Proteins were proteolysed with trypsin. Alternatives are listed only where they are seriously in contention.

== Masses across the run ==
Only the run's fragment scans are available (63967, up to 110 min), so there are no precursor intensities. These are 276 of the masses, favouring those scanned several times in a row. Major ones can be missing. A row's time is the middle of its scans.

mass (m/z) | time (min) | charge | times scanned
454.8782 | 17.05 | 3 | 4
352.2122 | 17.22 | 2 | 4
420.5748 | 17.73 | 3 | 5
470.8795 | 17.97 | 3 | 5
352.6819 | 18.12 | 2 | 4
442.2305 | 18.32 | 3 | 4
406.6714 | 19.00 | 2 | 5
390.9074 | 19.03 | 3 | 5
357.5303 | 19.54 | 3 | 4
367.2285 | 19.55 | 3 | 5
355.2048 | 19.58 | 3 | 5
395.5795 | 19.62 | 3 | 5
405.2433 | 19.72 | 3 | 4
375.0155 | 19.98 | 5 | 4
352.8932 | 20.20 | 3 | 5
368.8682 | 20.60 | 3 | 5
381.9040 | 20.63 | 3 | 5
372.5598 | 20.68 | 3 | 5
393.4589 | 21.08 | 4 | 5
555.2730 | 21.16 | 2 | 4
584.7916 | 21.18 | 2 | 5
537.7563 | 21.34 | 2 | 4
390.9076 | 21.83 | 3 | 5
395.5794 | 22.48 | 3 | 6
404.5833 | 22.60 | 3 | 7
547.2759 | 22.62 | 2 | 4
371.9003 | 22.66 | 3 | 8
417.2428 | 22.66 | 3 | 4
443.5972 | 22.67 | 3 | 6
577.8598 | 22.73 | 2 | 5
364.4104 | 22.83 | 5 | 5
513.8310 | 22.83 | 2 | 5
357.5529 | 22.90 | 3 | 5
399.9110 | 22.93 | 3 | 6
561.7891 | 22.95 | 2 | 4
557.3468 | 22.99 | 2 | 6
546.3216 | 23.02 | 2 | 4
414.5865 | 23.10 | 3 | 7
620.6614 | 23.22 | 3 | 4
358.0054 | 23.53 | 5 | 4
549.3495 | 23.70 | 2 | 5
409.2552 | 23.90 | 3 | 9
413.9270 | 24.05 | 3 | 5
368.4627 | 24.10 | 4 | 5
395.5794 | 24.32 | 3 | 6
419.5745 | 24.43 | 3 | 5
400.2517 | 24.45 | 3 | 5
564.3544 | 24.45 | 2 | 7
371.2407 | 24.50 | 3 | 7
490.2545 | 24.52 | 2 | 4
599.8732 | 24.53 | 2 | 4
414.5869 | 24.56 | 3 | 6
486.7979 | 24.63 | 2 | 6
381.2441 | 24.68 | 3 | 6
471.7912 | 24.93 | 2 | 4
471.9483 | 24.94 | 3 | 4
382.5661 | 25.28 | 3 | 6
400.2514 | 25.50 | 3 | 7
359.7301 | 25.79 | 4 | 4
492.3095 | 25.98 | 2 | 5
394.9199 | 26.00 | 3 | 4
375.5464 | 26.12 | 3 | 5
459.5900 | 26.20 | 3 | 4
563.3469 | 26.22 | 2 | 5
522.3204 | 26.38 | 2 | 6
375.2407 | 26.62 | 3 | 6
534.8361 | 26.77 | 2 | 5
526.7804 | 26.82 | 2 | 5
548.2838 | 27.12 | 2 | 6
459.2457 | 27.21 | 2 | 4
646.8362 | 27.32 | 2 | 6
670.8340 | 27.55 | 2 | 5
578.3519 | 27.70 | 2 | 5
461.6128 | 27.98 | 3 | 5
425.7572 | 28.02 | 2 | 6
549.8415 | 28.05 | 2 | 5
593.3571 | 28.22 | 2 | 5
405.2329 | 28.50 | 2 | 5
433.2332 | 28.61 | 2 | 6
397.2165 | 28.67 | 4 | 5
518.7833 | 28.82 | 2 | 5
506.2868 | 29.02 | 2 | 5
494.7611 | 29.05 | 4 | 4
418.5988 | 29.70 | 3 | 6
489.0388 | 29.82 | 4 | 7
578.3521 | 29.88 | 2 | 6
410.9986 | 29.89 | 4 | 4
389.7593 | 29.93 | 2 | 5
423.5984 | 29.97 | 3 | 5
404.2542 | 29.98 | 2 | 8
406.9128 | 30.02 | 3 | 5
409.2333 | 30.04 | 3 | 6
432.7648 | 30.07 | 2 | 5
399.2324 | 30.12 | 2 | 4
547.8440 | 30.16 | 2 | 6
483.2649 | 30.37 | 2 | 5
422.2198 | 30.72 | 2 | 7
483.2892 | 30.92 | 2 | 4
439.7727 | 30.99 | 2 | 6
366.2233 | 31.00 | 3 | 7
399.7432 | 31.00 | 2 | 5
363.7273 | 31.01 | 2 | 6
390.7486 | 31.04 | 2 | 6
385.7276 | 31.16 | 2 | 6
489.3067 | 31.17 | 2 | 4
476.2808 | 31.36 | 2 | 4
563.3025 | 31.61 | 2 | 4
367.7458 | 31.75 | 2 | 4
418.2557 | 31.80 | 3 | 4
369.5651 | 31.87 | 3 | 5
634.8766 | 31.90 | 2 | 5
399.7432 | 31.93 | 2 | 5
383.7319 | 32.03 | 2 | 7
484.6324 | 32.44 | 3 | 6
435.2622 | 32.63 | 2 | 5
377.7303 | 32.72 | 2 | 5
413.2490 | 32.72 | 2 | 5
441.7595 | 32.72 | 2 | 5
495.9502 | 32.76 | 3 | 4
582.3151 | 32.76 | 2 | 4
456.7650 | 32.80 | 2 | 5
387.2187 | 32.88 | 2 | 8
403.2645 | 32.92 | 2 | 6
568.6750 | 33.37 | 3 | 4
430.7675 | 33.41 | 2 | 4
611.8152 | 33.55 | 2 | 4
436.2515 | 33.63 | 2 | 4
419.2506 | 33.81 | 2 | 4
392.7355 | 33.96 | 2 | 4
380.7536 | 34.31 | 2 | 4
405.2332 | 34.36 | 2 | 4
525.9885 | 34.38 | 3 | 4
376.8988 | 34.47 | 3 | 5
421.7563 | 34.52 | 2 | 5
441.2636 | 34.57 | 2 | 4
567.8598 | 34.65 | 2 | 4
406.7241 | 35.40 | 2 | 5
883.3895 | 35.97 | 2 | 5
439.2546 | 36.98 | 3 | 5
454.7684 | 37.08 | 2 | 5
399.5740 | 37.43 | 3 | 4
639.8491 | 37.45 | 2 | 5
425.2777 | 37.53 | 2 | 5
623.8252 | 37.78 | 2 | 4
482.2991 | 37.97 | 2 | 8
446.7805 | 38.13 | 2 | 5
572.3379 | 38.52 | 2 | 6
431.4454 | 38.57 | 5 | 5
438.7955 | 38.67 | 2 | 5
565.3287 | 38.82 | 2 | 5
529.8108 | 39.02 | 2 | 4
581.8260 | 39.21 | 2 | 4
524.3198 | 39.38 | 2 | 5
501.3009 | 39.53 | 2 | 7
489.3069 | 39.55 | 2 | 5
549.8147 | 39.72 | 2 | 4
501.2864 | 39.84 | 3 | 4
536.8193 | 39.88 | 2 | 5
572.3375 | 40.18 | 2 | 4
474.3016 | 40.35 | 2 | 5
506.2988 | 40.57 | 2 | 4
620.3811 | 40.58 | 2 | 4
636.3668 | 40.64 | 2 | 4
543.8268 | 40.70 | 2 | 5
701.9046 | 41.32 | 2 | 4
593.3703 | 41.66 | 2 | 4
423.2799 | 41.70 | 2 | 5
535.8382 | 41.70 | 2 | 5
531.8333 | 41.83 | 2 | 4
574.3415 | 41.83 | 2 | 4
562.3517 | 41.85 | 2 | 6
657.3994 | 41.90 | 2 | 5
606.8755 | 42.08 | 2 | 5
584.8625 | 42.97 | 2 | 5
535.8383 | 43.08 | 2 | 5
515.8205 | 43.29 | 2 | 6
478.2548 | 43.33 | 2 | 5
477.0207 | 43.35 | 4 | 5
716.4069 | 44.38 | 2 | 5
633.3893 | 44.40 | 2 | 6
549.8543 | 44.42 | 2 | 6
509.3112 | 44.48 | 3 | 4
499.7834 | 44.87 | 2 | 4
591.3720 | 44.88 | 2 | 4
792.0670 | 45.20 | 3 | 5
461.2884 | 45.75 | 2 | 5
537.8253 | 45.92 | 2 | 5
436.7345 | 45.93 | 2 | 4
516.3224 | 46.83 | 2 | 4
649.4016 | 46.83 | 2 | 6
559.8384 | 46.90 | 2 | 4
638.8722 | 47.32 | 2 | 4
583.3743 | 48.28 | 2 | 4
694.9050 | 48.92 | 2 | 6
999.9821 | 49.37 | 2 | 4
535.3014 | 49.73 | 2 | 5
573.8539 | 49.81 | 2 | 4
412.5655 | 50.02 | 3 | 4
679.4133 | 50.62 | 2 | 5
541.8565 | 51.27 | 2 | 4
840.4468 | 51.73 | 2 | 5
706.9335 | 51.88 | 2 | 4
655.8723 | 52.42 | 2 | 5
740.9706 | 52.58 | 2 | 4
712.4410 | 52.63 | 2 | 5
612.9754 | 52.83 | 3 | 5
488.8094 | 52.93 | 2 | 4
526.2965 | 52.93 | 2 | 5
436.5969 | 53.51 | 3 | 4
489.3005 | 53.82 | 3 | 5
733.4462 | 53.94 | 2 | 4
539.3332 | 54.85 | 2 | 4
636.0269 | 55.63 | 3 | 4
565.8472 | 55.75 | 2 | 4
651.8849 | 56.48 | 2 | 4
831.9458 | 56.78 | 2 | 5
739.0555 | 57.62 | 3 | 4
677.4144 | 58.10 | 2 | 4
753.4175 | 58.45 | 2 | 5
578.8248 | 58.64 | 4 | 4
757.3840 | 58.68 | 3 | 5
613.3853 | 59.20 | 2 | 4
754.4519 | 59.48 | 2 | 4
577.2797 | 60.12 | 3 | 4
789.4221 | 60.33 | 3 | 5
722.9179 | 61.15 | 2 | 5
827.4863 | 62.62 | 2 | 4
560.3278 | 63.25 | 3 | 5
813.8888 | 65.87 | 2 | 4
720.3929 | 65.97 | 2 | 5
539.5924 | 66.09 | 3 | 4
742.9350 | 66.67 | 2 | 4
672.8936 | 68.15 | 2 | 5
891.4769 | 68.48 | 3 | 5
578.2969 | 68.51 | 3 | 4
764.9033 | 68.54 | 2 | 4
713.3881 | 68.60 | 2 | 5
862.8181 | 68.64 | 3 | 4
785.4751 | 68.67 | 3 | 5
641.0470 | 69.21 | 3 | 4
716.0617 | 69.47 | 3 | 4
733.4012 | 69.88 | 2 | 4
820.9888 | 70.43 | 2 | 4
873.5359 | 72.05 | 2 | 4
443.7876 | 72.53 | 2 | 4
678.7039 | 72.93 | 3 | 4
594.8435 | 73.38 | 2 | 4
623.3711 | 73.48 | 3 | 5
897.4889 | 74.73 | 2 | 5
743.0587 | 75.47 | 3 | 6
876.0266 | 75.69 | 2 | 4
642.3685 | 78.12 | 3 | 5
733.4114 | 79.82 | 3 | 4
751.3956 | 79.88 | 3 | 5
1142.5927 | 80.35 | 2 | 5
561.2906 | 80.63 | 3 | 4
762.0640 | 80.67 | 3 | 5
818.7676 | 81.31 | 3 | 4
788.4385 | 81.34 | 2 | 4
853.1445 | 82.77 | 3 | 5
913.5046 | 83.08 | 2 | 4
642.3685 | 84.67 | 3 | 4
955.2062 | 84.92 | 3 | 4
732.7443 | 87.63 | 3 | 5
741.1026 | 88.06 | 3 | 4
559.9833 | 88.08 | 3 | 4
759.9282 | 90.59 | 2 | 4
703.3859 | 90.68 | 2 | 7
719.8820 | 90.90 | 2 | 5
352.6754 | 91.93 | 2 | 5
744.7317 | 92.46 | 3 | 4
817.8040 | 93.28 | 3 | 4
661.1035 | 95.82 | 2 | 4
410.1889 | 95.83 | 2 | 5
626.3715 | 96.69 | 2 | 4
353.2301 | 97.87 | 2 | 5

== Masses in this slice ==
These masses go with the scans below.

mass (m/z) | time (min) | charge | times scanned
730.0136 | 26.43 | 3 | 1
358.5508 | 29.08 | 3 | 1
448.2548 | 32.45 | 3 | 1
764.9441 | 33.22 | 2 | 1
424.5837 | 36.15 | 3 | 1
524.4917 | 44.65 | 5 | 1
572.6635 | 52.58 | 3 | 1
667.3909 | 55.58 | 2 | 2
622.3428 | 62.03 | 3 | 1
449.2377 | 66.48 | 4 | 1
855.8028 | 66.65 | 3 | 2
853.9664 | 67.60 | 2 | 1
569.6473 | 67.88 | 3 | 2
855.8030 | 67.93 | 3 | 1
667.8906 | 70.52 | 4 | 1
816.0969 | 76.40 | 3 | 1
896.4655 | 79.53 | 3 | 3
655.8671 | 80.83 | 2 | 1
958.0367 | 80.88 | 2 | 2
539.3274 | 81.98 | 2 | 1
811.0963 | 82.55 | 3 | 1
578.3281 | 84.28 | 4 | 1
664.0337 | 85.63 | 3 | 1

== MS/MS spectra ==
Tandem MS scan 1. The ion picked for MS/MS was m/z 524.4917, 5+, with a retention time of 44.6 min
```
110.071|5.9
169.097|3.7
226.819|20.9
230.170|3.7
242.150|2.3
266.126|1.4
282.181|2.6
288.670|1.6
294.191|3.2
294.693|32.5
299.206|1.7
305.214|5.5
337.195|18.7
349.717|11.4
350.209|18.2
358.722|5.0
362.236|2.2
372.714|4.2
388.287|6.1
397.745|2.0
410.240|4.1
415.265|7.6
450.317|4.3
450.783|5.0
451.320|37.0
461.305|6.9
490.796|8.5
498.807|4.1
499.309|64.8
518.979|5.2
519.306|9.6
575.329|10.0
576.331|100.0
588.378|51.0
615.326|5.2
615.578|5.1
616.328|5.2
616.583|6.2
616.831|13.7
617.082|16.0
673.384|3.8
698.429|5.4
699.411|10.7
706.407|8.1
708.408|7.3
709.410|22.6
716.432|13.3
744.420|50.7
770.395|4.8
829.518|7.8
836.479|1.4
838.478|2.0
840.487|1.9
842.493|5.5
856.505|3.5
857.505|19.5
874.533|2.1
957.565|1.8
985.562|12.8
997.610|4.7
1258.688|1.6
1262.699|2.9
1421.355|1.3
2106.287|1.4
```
Marked peaks: 305.214: cleaved tag; 451.320: y(1); 576.331: b(3); 673.384: b(4); 744.420: b(5)
Likeliest peptide: (+304.21)-AEAPAPAESTPTPTATAAPQK(+304.21) picked at isotope +3
Conf.: about even, 60%

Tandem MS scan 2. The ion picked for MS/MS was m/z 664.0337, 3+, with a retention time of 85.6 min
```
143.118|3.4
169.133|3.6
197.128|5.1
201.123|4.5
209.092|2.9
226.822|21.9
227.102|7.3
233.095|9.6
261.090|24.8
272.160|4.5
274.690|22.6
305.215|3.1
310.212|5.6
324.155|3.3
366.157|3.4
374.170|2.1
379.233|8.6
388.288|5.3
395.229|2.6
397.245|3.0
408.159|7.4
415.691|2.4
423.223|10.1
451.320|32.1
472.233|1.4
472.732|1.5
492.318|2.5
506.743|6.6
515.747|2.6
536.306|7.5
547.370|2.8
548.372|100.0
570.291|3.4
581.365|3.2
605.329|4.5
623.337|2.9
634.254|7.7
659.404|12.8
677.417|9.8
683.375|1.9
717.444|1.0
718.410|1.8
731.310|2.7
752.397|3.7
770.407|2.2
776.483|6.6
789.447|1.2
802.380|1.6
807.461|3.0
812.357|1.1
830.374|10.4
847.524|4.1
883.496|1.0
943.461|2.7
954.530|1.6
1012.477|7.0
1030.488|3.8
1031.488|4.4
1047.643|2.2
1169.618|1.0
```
Marked peaks: 169.133: internal PV-CO; 197.128: internal PV; 201.123: internal IS; 209.092: internal PE-H2O; 227.102: internal PE; 233.095: a(2); 261.090: b(2); 272.160: internal SIA; 274.690: y(2)^2; 305.215: cleaved tag; 310.212: internal PVI; 324.155: internal PEP; 374.170: internal EFP; 397.245: internal PVIS; 408.159: b(3); 423.223: internal PEPV; 451.320: y(1); 536.306: internal PEPVI; 548.372: y(2); 581.365: internal PVISIA; 623.337: internal PEPVIS; 634.254: b(5); 659.404: y(3)-H2O; 677.417: y(3); 731.310: b(6); 776.483: y(4); 802.380: a(7); 812.357: b(7)-H2O; 830.374: b(7); 847.524: y(5); 943.461: b(8); 1012.477: b(9)-H2O; 1030.488: b(9); 1031.488: b(9) iso1; 1047.643: y(7)
Likeliest peptide: MEFPEPVISIAVEPK(+304.21)
Conf.: almost certain, 99%

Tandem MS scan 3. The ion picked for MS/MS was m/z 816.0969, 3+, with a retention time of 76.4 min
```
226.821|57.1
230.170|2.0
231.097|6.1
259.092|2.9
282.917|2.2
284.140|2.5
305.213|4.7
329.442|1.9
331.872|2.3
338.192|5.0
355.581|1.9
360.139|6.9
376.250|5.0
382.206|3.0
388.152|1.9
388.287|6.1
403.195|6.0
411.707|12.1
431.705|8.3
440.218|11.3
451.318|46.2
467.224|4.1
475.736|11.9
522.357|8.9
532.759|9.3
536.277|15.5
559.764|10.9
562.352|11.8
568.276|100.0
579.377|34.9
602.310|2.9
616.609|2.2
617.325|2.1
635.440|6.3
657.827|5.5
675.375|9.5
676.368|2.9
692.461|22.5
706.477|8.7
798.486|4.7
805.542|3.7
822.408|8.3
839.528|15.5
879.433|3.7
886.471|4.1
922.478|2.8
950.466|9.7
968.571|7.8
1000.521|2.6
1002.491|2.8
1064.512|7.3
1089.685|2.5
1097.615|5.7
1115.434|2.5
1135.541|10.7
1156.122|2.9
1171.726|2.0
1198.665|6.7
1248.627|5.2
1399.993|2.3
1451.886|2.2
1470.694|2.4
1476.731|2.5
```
Marked peaks: 305.213: cleaved tag; 360.139: internal TEE; 376.250: b(1); 451.318: y(1); 562.352: y(2)-NH3; 579.377: y(2); 675.375: b(4); 692.461: y(3); 822.408: b(5); 839.528: y(4); 879.433: b(6); 886.471: y(13)^2; 922.478: a(7); 950.466: b(7); 968.571: y(5); 1064.512: b(8); 1097.615: y(6); 1135.541: b(9); 1198.665: y(7); 1248.627: b(10)
Likeliest peptide: (+304.21)-AANNM(+15.99)GANALTEEFLQK(+304.21)
Conf.: more likely than not, 65%
Alternative assignments: (+304.21)-AANNM(+15.99)GANAITEEFLQK(+304.21) - less likely, 35%
Leucine and isoleucine cannot be told apart here.

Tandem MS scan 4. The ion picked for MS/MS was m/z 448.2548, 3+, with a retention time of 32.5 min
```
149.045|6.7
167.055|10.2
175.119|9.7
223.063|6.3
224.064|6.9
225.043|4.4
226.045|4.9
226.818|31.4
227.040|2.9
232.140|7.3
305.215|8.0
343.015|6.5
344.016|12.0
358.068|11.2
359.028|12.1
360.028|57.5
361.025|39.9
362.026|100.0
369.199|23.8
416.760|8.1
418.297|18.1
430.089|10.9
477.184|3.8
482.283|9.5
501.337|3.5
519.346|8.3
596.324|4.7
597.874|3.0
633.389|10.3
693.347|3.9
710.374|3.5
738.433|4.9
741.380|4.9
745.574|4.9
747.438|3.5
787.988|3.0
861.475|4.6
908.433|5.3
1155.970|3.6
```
Marked peaks: 175.119: y(1); 232.140: y(2); 305.215: cleaved tag; 369.199: y(3); 418.297: b(1); 482.283: y(4); 501.337: b(2)-H2O; 519.346: b(2); 596.324: y(5); 633.389: b(3); 693.347: y(6)-NH3; 710.374: y(6); 747.438: b(4); 861.475: b(5); 908.433: y(8)-NH3
Likeliest peptide: (+304.21)-ITNNNLHGR
Conf.: almost certain, 99%

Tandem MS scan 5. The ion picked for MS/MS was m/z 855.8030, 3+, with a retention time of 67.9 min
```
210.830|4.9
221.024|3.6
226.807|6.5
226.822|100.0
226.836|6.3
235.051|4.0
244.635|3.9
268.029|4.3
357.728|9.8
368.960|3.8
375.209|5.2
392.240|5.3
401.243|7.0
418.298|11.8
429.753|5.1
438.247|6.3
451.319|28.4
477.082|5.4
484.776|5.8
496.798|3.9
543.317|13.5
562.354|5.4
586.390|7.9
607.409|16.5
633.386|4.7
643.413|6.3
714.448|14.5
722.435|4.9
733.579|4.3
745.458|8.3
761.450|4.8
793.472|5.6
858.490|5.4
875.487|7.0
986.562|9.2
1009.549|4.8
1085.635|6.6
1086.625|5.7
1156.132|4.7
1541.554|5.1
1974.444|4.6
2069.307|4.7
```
Marked peaks: 418.298: b(1); 451.319: y(1); 586.390: b(3); 607.409: y(3); 643.413: b(4); 714.448: b(5); 722.435: y(4); 793.472: y(5); 858.490: b(7); 986.562: b(8); 1009.549: y(7); 1085.635: b(9)
Likeliest peptide: (+304.21)-LPAGASGQVLAADTTDAN(+0.98)GVK(+304.21)
Conf.: almost certain, 99%

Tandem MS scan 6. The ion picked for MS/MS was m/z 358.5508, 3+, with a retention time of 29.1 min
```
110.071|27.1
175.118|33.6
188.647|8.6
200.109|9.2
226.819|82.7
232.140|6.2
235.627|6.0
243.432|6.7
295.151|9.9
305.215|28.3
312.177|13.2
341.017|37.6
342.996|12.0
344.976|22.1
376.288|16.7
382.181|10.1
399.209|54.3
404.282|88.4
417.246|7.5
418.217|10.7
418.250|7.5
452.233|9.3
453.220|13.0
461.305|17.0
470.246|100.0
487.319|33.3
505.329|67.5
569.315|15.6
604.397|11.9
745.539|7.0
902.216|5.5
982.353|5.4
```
Marked peaks: 110.071: immonium H; 175.118: y(1); 200.109: y(3)^2; 235.627: y(4)^2; 295.151: y(2)-NH3; 305.215: cleaved tag; 312.177: y(2); 376.288: a(1); 382.181: y(3)-NH3; 399.209: y(3); 404.282: b(1); 452.233: y(4)-H2O; 453.220: y(4)-NH3; 470.246: y(4); 487.319: b(2)-H2O; 505.329: b(2); 569.315: y(5); 604.397: b(3)
Likeliest peptide: (+304.21)-VTVASHR
Conf.: almost certain, 99%

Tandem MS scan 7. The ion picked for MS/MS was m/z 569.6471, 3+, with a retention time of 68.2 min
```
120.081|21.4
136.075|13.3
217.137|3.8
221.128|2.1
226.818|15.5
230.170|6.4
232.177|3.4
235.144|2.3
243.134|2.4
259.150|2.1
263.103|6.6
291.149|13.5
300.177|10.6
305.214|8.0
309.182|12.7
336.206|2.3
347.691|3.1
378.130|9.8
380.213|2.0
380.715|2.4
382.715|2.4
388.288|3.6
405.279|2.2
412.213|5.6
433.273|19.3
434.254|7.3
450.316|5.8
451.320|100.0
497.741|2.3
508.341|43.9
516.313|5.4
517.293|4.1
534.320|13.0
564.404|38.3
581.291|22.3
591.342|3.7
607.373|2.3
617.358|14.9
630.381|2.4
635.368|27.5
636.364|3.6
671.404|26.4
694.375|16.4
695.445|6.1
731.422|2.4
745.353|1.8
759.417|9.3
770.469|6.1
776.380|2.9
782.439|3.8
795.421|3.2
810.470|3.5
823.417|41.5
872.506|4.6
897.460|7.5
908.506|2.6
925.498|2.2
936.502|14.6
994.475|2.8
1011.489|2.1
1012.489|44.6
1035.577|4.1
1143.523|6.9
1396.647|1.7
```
Marked peaks: 120.081: immonium F; 263.103: internal FN(+0.98); 305.214: cleaved tag; 378.130: internal FN(+0.98)D; 405.279: a(1); 433.273: b(1); 451.320: y(1); 516.313: b(2)-H2O; 517.293: b(2)-NH3; 534.320: b(2); 564.404: y(2); 607.373: a(3); 617.358: b(3)-H2O; 635.368: b(3); 695.445: y(3); 782.439: b(4); 810.470: y(4); 897.460: b(5); 925.498: y(5); 994.475: b(6)-H2O; 1012.489: b(6); 1143.523: b(7)
Likeliest peptide: (+304.21)-QTTFN(+0.98)DMIK(+304.21)
Conf.: almost certain, 99%

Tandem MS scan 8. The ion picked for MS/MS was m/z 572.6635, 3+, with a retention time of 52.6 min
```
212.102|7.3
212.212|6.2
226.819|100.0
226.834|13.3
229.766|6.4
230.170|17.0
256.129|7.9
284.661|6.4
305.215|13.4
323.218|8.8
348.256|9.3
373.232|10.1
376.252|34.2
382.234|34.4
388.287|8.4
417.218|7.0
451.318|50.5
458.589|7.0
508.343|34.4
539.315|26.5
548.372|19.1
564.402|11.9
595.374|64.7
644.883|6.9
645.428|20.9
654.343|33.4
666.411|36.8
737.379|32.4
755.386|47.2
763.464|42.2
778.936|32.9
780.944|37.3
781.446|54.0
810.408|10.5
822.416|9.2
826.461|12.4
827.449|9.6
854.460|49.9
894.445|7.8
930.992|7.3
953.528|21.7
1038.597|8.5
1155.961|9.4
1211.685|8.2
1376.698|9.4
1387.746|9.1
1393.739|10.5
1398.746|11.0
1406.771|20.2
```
Marked peaks: 256.129: internal PAS; 305.215: cleaved tag; 348.256: a(1); 373.232: y(5)-H2O^2; 376.252: b(1); 382.234: y(5)^2; 451.318: y(1); 508.343: y(2); 539.315: b(2); 595.374: y(3); 654.343: b(3); 666.411: y(4); 737.379: b(4)-H2O; 755.386: b(4); 763.464: y(5); 826.461: a(5); 854.460: b(5); 953.528: b(6)
Likeliest peptide: (+304.21)-AYN(+0.98)TVVPASGK(+304.21)
Conf.: almost certain, 99%

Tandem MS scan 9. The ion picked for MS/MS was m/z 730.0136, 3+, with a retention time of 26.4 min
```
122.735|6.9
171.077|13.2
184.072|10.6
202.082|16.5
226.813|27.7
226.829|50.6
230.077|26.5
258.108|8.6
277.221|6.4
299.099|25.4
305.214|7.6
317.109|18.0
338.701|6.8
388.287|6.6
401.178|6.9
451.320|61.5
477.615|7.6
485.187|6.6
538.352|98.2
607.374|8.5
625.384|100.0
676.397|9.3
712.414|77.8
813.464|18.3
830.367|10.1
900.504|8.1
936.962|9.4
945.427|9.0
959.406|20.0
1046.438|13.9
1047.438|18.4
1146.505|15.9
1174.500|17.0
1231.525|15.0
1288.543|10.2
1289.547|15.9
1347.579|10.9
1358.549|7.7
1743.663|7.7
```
Marked peaks: 202.082: a(2); 230.077: b(2); 299.099: b(3)-H2O; 305.214: cleaved tag; 317.109: b(3); 401.178: internal ERD; 451.320: y(1); 538.352: y(2); 607.374: y(3)-H2O; 625.384: y(3); 712.414: y(4); 813.464: y(5); 830.367: b(7); 900.504: y(6); 959.406: b(8); 1046.438: b(9); 1146.505: a(10); 1174.500: b(10); 1231.525: b(11); 1288.543: b(12); 1289.547: b(12) iso1; 1358.549: b(13)-NH3
Likeliest peptide: NDSIERDESQGGSTSSSK(+304.21)
Conf.: almost certain, 99%

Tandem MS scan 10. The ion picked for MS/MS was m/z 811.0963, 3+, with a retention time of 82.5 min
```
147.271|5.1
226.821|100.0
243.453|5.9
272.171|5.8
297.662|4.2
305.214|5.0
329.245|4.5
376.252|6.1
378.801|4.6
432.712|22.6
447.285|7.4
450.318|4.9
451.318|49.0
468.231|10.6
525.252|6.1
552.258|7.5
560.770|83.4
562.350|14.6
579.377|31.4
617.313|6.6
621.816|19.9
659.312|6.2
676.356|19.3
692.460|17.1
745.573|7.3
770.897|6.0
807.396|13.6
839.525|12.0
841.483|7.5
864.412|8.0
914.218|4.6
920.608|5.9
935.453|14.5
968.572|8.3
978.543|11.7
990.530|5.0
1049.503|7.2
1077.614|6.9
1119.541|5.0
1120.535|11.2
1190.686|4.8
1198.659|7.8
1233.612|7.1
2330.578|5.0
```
Marked peaks: 305.214: cleaved tag; 376.252: b(1); 447.285: b(2); 451.318: y(1); 562.350: y(2)-NH3; 579.377: y(2); 676.356: b(4); 692.460: y(3); 807.396: b(5); 839.525: y(4); 864.412: b(6); 935.453: b(7); 968.572: y(5); 1049.503: b(8); 1120.535: b(9); 1198.659: y(7); 1233.612: b(10)
Likeliest peptide: (+304.21)-AANN(+0.98)MGANALTEEFLQK(+304.21)
Conf.: about even, 40%
Alternative assignments: (+304.21)-AAN(+0.98)NMGANALTEEFLQK(+304.21) - less likely, 30%; (+304.21)-AAN(+0.98)NMGANAITEEFLQK(+304.21) - less likely, 30%

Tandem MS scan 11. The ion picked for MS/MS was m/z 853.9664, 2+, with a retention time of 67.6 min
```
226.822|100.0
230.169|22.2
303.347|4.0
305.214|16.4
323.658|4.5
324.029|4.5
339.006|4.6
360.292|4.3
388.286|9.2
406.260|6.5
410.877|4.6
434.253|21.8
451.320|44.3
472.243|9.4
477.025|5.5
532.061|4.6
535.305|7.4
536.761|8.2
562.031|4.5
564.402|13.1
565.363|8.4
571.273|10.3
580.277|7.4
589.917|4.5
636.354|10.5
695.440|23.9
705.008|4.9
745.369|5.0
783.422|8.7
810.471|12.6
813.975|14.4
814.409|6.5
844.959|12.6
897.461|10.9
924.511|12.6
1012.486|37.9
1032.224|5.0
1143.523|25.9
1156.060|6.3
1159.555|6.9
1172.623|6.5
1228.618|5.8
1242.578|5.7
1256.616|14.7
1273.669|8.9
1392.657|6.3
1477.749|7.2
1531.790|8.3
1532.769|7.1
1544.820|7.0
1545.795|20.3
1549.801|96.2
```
The same neutral mass as scan 7, at another charge. A modification may sit on another residue here, which would move the fragments between the two sites. Recurring here: scan 7's b(5), b(6), b(7), y(1), y(2), y(3) and y(4).
Marked peaks: 305.214: cleaved tag; 406.260: a(1); 434.253: b(1); 451.320: y(1); 535.305: b(2); 564.402: y(2); 636.354: b(3); 695.440: y(3); 783.422: b(4); 810.471: y(4); 844.959: p-H2O^2; 897.461: b(5); 924.511: y(5); 1012.486: b(6); 1143.523: b(7); 1172.623: y(7); 1228.618: a(8); 1256.616: b(8); 1273.669: y(8)
Likeliest peptide: (+304.21)-Q(+0.98)TTFNDMIK(+304.21)
Conf.: almost certain, 99%

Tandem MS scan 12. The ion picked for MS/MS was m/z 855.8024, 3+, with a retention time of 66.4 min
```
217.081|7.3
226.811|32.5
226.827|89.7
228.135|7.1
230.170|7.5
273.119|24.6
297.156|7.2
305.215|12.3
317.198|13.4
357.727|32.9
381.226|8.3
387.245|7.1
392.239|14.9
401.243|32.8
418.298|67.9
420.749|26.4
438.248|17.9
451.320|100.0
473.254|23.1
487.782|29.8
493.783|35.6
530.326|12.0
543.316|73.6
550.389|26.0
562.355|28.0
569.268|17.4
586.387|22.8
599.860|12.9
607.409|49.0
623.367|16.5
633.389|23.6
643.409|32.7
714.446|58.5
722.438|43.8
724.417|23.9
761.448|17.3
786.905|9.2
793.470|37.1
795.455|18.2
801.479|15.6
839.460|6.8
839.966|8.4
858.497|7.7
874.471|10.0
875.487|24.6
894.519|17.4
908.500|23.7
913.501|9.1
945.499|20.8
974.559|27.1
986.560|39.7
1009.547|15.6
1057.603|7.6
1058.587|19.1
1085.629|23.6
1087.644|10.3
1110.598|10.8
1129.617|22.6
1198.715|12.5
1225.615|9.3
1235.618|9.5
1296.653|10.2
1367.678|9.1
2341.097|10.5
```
Same precursor as scan 5. Shared peaks include that scan's b(7), b(8), b(9), y(1), y(3), y(4), y(5) and y(7).
Marked peaks: 217.081: internal DT; 228.135: internal QV; 273.119: internal SGQ; 297.156: internal PAGA; 305.215: cleaved tag; 418.298: b(1); 451.320: y(1); 550.389: y(2); 586.387: b(3); 607.409: y(3); 643.409: b(4); 714.446: b(5); 722.438: y(4); 793.470: y(5); 801.479: b(6); 858.497: b(7); 908.500: y(6); 986.560: b(8); 1009.547: y(7); 1085.629: b(9); 1110.598: y(8); 1198.715: b(10); 1225.615: y(9); 1296.653: y(10); 1367.678: y(11)
Likeliest peptide: (+304.21)-LPAGASGQVLAADTTDAN(+0.98)GVK(+304.21)
Conf.: almost certain, 99%

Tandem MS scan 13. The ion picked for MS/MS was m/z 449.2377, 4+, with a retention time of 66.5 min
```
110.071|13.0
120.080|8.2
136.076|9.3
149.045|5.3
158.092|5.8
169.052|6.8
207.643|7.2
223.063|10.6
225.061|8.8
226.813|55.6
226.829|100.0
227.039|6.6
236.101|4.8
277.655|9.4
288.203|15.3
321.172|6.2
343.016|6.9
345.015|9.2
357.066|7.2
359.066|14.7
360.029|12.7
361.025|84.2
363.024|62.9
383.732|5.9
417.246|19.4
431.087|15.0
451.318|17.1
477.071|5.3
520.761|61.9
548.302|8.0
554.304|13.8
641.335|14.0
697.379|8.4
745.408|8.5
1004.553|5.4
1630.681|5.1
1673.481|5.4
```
Marked peaks: 110.071: immonium H; 120.080: immonium F; 158.092: y(1)-NH3; 277.655: y(4)^2; 288.203: y(2); 321.172: y(5)^2; 417.246: y(3); 520.761: b(6)^2; 554.304: y(4); 641.335: y(5)
Likeliest peptide: (+304.21)-RDFMADISHELR
Conf.: highly likely, 90%

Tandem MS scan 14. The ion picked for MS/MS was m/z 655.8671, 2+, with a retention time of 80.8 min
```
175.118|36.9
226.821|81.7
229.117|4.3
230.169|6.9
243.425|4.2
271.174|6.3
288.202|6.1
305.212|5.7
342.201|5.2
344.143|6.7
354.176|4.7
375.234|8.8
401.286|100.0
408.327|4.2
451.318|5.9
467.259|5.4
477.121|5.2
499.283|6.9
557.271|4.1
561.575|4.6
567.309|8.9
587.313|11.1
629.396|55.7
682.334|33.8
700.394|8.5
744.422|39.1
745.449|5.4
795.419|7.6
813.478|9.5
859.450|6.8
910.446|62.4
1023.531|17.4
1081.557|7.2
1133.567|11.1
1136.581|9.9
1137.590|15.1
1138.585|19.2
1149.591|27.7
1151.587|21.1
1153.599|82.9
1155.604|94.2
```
Marked peaks: 175.118: y(1); 229.117: internal DI; 271.174: y(2)-NH3; 288.202: y(2); 305.212: cleaved tag; 342.201: internal IDL; 344.143: internal DDI; 401.286: y(3); 499.283: y(4)-NH3; 567.309: b(2); 629.396: y(5); 682.334: b(3); 744.422: y(6); 795.419: b(4); 859.450: y(7); 910.446: b(5); 1023.531: b(6)
Likeliest peptide: (+304.21)-FDDIDLLR
Conf.: almost certain, 99%

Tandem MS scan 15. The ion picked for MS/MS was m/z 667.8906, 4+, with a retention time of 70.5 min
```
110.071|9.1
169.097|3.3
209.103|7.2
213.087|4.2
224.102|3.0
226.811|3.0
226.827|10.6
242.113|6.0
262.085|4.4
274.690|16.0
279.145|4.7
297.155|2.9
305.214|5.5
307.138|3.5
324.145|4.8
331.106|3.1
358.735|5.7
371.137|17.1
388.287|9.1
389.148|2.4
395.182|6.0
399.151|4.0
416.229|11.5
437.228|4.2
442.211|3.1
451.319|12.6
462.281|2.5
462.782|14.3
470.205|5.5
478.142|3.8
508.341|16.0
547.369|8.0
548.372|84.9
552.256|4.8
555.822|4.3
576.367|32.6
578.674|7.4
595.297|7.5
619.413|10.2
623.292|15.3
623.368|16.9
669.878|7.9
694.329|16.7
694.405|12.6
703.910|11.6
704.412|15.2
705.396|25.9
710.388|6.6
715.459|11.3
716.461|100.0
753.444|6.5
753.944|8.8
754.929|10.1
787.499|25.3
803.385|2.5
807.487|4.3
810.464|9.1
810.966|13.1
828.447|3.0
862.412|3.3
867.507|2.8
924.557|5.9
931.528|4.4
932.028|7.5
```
Marked peaks: 305.214: cleaved tag; 399.151: internal PDAD; 451.319: y(1); 508.341: y(2); 548.372: a(3); 576.367: b(3); 623.368: y(3); 694.405: y(4); 703.910: b(8)^2; 704.412: b(8)^2 iso1; 753.444: b(9)^2; 753.944: b(9)^2 iso1; 807.487: y(5); 867.507: b(11)^2; 931.528: b(12)^2; 932.028: b(12)^2 iso1
Likeliest peptide: (+304.21)-TGIPDADK(+304.21)VN(+0.98)IQIADGK(+304.21)
Conf.: about even, 55%
Alternative assignments: (+304.21)-TGIPDADK(+304.21)VNIQ(+0.98)IADGK(+304.21) - less likely, 30%; (+304.21)-TGIPDADK(+304.21)VNIQIADGK(+304.21) picked at isotope +1 - less likely, 10%

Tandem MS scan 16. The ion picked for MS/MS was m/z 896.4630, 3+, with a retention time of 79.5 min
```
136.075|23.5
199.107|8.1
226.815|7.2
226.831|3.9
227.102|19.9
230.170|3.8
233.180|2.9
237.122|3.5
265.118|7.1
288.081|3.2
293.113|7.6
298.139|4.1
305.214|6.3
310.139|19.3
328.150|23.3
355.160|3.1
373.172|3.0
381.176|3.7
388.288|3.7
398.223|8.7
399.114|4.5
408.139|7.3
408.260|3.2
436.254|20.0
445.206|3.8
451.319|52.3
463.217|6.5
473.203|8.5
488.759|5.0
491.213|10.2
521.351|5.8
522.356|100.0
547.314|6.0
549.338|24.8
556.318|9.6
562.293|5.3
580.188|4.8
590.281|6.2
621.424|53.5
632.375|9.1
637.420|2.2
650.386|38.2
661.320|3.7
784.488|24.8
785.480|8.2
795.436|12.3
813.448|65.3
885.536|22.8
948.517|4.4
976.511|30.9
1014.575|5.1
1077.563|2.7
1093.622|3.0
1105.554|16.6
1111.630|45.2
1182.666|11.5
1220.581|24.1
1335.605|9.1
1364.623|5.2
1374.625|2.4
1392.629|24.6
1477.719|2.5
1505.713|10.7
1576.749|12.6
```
Marked peaks: 136.075: immonium Y; 199.107: internal PE-CO; 227.102: internal PE; 237.122: internal TY-CO; 265.118: internal TY; 288.081: internal DN(+0.98)G; 293.113: internal YE; 298.139: internal APE; 305.214: cleaved tag; 310.139: internal PET-H2O; 328.150: internal PET; 408.139: internal YED; 408.260: a(1); 436.254: b(1); 451.319: y(1); 491.213: internal PETY; 522.356: y(2); 547.314: y(7)-H2O^2; 549.338: b(2); 556.318: y(7)^2; 590.281: internal PETYV; 621.424: y(3); 632.375: b(3)-H2O; 650.386: b(3); 661.320: internal PETYVA; 784.488: y(4); 795.436: b(4)-H2O; 813.448: b(4); 885.536: y(5); 948.517: a(5); 976.511: b(5); 1014.575: y(6); 1077.563: a(6); 1093.622: y(7)-H2O; 1105.554: b(6); 1111.630: y(7); 1182.666: y(8); 1220.581: b(7); 1335.605: b(8); 1374.625: b(9)-H2O; 1392.629: b(9); 1477.719: a(10); 1505.713: b(10); 1576.749: b(11)
Likeliest peptide: (+304.21)-MITYYEDN(+0.98)GIAPETYVAK(+304.21)
Conf.: almost certain, 99%

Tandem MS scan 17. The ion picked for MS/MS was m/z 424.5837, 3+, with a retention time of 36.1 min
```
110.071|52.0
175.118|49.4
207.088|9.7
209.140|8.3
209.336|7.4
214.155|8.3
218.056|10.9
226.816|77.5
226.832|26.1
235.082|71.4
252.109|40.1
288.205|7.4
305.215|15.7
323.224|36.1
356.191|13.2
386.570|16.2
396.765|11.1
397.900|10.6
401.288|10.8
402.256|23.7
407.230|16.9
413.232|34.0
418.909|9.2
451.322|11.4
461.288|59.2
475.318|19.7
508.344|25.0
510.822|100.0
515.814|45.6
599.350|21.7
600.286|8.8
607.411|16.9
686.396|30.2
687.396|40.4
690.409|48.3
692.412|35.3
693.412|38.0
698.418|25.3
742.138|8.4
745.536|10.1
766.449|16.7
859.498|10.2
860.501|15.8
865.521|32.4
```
Marked peaks: no assignments
Likeliest peptide: unknown

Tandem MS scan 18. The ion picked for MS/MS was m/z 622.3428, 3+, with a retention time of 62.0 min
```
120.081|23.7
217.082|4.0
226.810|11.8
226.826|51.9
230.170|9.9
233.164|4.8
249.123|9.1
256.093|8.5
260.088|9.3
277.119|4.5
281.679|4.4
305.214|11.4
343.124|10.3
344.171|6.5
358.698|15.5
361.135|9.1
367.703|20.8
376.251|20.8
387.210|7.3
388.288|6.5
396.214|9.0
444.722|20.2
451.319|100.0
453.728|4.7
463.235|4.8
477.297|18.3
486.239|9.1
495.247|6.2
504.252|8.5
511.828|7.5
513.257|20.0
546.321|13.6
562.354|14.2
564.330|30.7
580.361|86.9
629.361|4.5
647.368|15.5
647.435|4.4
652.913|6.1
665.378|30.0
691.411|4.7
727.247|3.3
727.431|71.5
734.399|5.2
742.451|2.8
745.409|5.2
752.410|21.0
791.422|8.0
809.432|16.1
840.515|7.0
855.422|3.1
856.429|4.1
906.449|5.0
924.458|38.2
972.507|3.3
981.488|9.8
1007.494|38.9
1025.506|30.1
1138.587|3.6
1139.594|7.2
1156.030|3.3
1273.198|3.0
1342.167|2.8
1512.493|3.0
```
Marked peaks: 120.081: immonium F; 217.082: internal DT; 249.123: internal FQ(+0.98)-CO; 260.088: internal SGD; 277.119: internal FQ(+0.98); 305.214: cleaved tag; 361.135: internal TSGD; 376.251: b(1); 451.319: y(1); 477.297: b(2); 546.321: b(3)-H2O; 562.354: y(2)-H2O; 564.330: b(3); 580.361: y(2); 647.368: b(4)-H2O; 665.378: b(4); 727.431: y(3); 734.399: b(5)-H2O; 752.410: b(5); 791.422: b(6)-H2O; 809.432: b(6); 840.515: y(4); 906.449: b(7)-H2O; 924.458: b(7); 1007.494: b(8)-H2O; 1025.506: b(8); 1138.587: b(9)
Likeliest peptide: (+304.21)-ATSTSGDTLFQ(+0.98)K(+304.21)
Conf.: almost certain, 99%

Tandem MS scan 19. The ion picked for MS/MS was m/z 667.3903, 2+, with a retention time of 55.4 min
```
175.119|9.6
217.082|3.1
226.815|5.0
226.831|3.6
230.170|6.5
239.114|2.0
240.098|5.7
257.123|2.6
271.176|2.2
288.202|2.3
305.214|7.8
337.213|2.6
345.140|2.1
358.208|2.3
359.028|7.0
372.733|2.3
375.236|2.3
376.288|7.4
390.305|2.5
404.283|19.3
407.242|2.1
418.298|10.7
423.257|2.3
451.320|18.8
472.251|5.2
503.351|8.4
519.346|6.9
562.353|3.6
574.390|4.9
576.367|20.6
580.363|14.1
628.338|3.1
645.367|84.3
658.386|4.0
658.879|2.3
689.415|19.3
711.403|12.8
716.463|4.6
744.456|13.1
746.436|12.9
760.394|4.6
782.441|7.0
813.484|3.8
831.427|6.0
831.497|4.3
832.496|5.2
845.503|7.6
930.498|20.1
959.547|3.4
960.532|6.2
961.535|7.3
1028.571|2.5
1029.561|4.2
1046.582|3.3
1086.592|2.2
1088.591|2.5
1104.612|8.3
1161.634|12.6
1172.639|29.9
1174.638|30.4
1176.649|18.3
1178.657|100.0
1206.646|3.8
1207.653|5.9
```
Marked peaks: 175.119: y(1); 271.176: y(2)-NH3; 288.202: y(2); 305.214: cleaved tag; 358.208: y(3)-NH3; 375.236: y(3); 376.288: a(1); 404.283: b(1); 472.251: y(4)-NH3; 503.351: b(2); 574.390: b(3); 628.338: y(6)-NH3; 645.367: y(6); 658.386: p-H2O^2; 658.879: p-NH3^2; 689.415: b(4); 746.436: b(5); 760.394: y(7); 831.427: y(8); 845.503: b(6); 930.498: y(9); 959.547: b(7); 1028.571: b(8)-H2O; 1029.561: b(8)-NH3; 1046.582: b(8)
Likeliest peptide: (+304.21)-VVADGVNSLR
Conf.: almost certain, 99%
Probably co-isolated: (+304.21)-LTGPASEQQAMEK(+304.21) (3+), giving 451.320: y(1); 519.346: b(2); 576.367: b(3); 580.363: y(2); 711.403: y(3); 744.456: b(5); 782.441: y(4); 960.532: b(7); 1088.591: b(8)

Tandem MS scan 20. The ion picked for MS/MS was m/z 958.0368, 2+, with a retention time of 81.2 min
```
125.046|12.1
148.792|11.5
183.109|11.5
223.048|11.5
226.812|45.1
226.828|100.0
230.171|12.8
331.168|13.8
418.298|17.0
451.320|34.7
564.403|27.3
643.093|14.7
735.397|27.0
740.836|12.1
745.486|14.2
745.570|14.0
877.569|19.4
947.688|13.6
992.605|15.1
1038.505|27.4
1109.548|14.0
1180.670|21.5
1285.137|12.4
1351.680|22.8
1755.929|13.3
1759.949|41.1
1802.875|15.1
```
Marked peaks: 418.298: b(1); 451.320: y(1); 564.403: y(2); 735.397: b(3); 877.569: y(5); 992.605: y(6); 1038.505: b(6); 1109.548: b(7); 1180.670: y(8); 1351.680: b(9)
Likeliest peptide: (+304.21)-IW(+15.99)DSTDALELK(+304.21)
Conf.: more likely than not, 75%

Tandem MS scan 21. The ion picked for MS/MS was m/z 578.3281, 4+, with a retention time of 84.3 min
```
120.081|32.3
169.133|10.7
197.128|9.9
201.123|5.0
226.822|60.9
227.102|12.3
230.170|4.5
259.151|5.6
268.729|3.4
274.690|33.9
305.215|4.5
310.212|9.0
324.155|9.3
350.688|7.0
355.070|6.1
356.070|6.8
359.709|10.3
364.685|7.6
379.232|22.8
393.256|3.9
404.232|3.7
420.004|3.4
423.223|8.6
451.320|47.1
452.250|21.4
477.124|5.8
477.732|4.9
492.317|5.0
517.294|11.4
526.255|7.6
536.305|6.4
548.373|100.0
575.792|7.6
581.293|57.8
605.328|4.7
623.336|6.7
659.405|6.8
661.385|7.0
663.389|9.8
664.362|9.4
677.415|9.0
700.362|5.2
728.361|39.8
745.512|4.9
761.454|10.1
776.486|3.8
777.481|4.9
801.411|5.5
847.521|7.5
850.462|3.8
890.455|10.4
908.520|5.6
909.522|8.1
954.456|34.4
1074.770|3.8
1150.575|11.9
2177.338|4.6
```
Relative to scan 2, the neutral mass is about 320.20 Da heavier. Shared peaks include that scan's y(1), y(2), y(2)^2, y(3), y(4) and y(5). Moved by the same mass: scan 2's b(2) to 581.293, b(3) to 728.361, b(5) to 954.456, b(7) to 1150.575.
Marked peaks: 120.081: immonium F; 169.133: internal PV-CO; 197.128: internal PV; 201.123: internal IS; 227.102: internal PE; 274.690: y(2)^2; 305.215: cleaved tag; 310.212: internal PVI; 324.155: internal PEP; 423.223: internal PEPV; 451.320: y(1); 452.250: b(1); 517.294: b(2)-CH4SO; 536.305: internal PEPVI; 548.373: y(2); 581.293: b(2); 623.336: internal PEPVIS; 659.405: y(3)-H2O; 664.362: b(3)-CH4SO; 677.415: y(3); 700.362: a(3); 728.361: b(3); 776.486: y(4); 847.521: y(5); 890.455: b(5)-CH4SO; 954.456: b(5); 1150.575: b(7)
Likeliest peptide: (+304.21)-M(+15.99)EFPEPVISIAVEPK(+304.21)
Conf.: almost certain, 99%

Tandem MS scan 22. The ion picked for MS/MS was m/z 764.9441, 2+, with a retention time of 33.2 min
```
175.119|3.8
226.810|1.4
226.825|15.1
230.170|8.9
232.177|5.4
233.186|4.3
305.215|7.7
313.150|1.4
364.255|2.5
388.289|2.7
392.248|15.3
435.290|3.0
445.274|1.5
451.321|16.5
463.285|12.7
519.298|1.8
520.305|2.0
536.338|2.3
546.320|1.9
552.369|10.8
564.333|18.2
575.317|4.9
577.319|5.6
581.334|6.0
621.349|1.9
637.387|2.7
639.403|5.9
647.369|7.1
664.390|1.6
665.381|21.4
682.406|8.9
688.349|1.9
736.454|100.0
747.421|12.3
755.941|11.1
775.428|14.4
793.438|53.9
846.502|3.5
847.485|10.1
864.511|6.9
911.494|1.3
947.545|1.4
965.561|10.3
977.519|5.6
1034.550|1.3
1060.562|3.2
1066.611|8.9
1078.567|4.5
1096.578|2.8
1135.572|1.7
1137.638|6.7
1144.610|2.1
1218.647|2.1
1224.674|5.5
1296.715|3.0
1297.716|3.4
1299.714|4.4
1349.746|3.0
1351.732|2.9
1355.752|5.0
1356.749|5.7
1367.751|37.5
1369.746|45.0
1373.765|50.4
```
Marked peaks: 305.215: cleaved tag; 313.150: internal QPS; 364.255: a(1); 392.248: b(1); 435.290: a(2); 445.274: b(2)-H2O; 451.321: y(1); 463.285: b(2); 536.338: a(3); 546.320: b(3)-H2O; 552.369: y(2); 564.333: b(3); 637.387: a(4); 639.403: y(3); 647.369: b(4)-H2O; 665.381: b(4); 736.454: y(4); 755.941: p-H2O^2; 775.428: b(5)-H2O; 793.438: b(5); 846.502: y(5)-H2O; 847.485: y(5)-NH3; 864.511: y(5); 947.545: y(6)-H2O; 965.561: y(6); 977.519: b(7); 1060.562: b(8)-H2O; 1066.611: y(7); 1078.567: b(8); 1137.638: y(8)
Likeliest peptide: (+304.21)-SATTQPSTK(+304.21)
Conf.: almost certain, 99%

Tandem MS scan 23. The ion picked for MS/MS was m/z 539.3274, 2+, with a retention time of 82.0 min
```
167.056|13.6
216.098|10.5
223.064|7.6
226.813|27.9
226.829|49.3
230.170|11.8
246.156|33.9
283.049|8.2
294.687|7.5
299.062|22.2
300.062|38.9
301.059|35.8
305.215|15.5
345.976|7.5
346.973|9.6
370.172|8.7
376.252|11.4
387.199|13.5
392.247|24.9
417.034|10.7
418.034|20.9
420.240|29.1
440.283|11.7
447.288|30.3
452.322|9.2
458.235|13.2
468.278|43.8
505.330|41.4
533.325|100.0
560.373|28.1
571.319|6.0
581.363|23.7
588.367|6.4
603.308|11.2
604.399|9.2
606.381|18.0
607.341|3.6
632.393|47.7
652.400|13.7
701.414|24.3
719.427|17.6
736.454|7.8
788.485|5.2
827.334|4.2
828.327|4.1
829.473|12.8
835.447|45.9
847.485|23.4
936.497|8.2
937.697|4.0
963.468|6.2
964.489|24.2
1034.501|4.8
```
Marked peaks: 305.215: cleaved tag; 392.247: a(1); 420.240: b(1); 505.330: a(2); 533.325: b(2); 604.399: a(3); 632.393: b(3); 701.414: b(4)-H2O; 719.427: b(4); 829.473: b(5)-H2O; 847.485: b(5)
Likeliest peptide: (+304.21)-DLVSQLV
Conf.: about even, 45%

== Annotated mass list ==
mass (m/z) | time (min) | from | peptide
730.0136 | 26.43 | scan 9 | NDSIERDESQGGSTSSSK(+304.21)
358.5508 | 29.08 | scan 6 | (+304.21)-VTVASHR
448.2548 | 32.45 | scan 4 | (+304.21)-ITNNNLHGR
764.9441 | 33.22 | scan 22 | (+304.21)-SATTQPSTK(+304.21)
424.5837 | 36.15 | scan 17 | unlabelled
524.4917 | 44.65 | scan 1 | (+304.21)-AEAPAPAESTPTPTATAAPQK(+304.21) picked at isotope +3 (uncertain)
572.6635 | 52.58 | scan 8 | (+304.21)-AYN(+0.98)TVVPASGK(+304.21)
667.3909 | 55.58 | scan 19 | (+304.21)-VVADGVNSLR
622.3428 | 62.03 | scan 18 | (+304.21)-ATSTSGDTLFQ(+0.98)K(+304.21)
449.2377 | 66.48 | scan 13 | (+304.21)-RDFMADISHELR
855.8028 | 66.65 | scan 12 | (+304.21)-LPAGASGQVLAADTTDAN(+0.98)GVK(+304.21)
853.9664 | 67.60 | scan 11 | (+304.21)-Q(+0.98)TTFNDMIK(+304.21)
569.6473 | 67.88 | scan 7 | (+304.21)-QTTFN(+0.98)DMIK(+304.21)
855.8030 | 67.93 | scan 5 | (+304.21)-LPAGASGQVLAADTTDAN(+0.98)GVK(+304.21)
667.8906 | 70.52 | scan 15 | (+304.21)-TGIPDADK(+304.21)VN(+0.98)IQIADGK(+304.21) (modification uncertain)
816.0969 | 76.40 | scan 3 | (+304.21)-AANNM(+15.99)GANALTEEFLQK(+304.21) (I or L uncertain)
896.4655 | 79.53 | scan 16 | (+304.21)-MITYYEDN(+0.98)GIAPETYVAK(+304.21)
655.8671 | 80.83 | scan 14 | (+304.21)-FDDIDLLR
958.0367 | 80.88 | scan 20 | (+304.21)-IW(+15.99)DSTDALELK(+304.21) (uncertain)
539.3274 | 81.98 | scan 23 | (+304.21)-DLVSQLV (only a guess)
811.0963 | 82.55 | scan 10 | (+304.21)-AANN(+0.98)MGANALTEEFLQK(+304.21) (site uncertain)
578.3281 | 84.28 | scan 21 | (+304.21)-M(+15.99)EFPEPVISIAVEPK(+304.21)
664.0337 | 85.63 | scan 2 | MEFPEPVISIAVEPK(+304.21)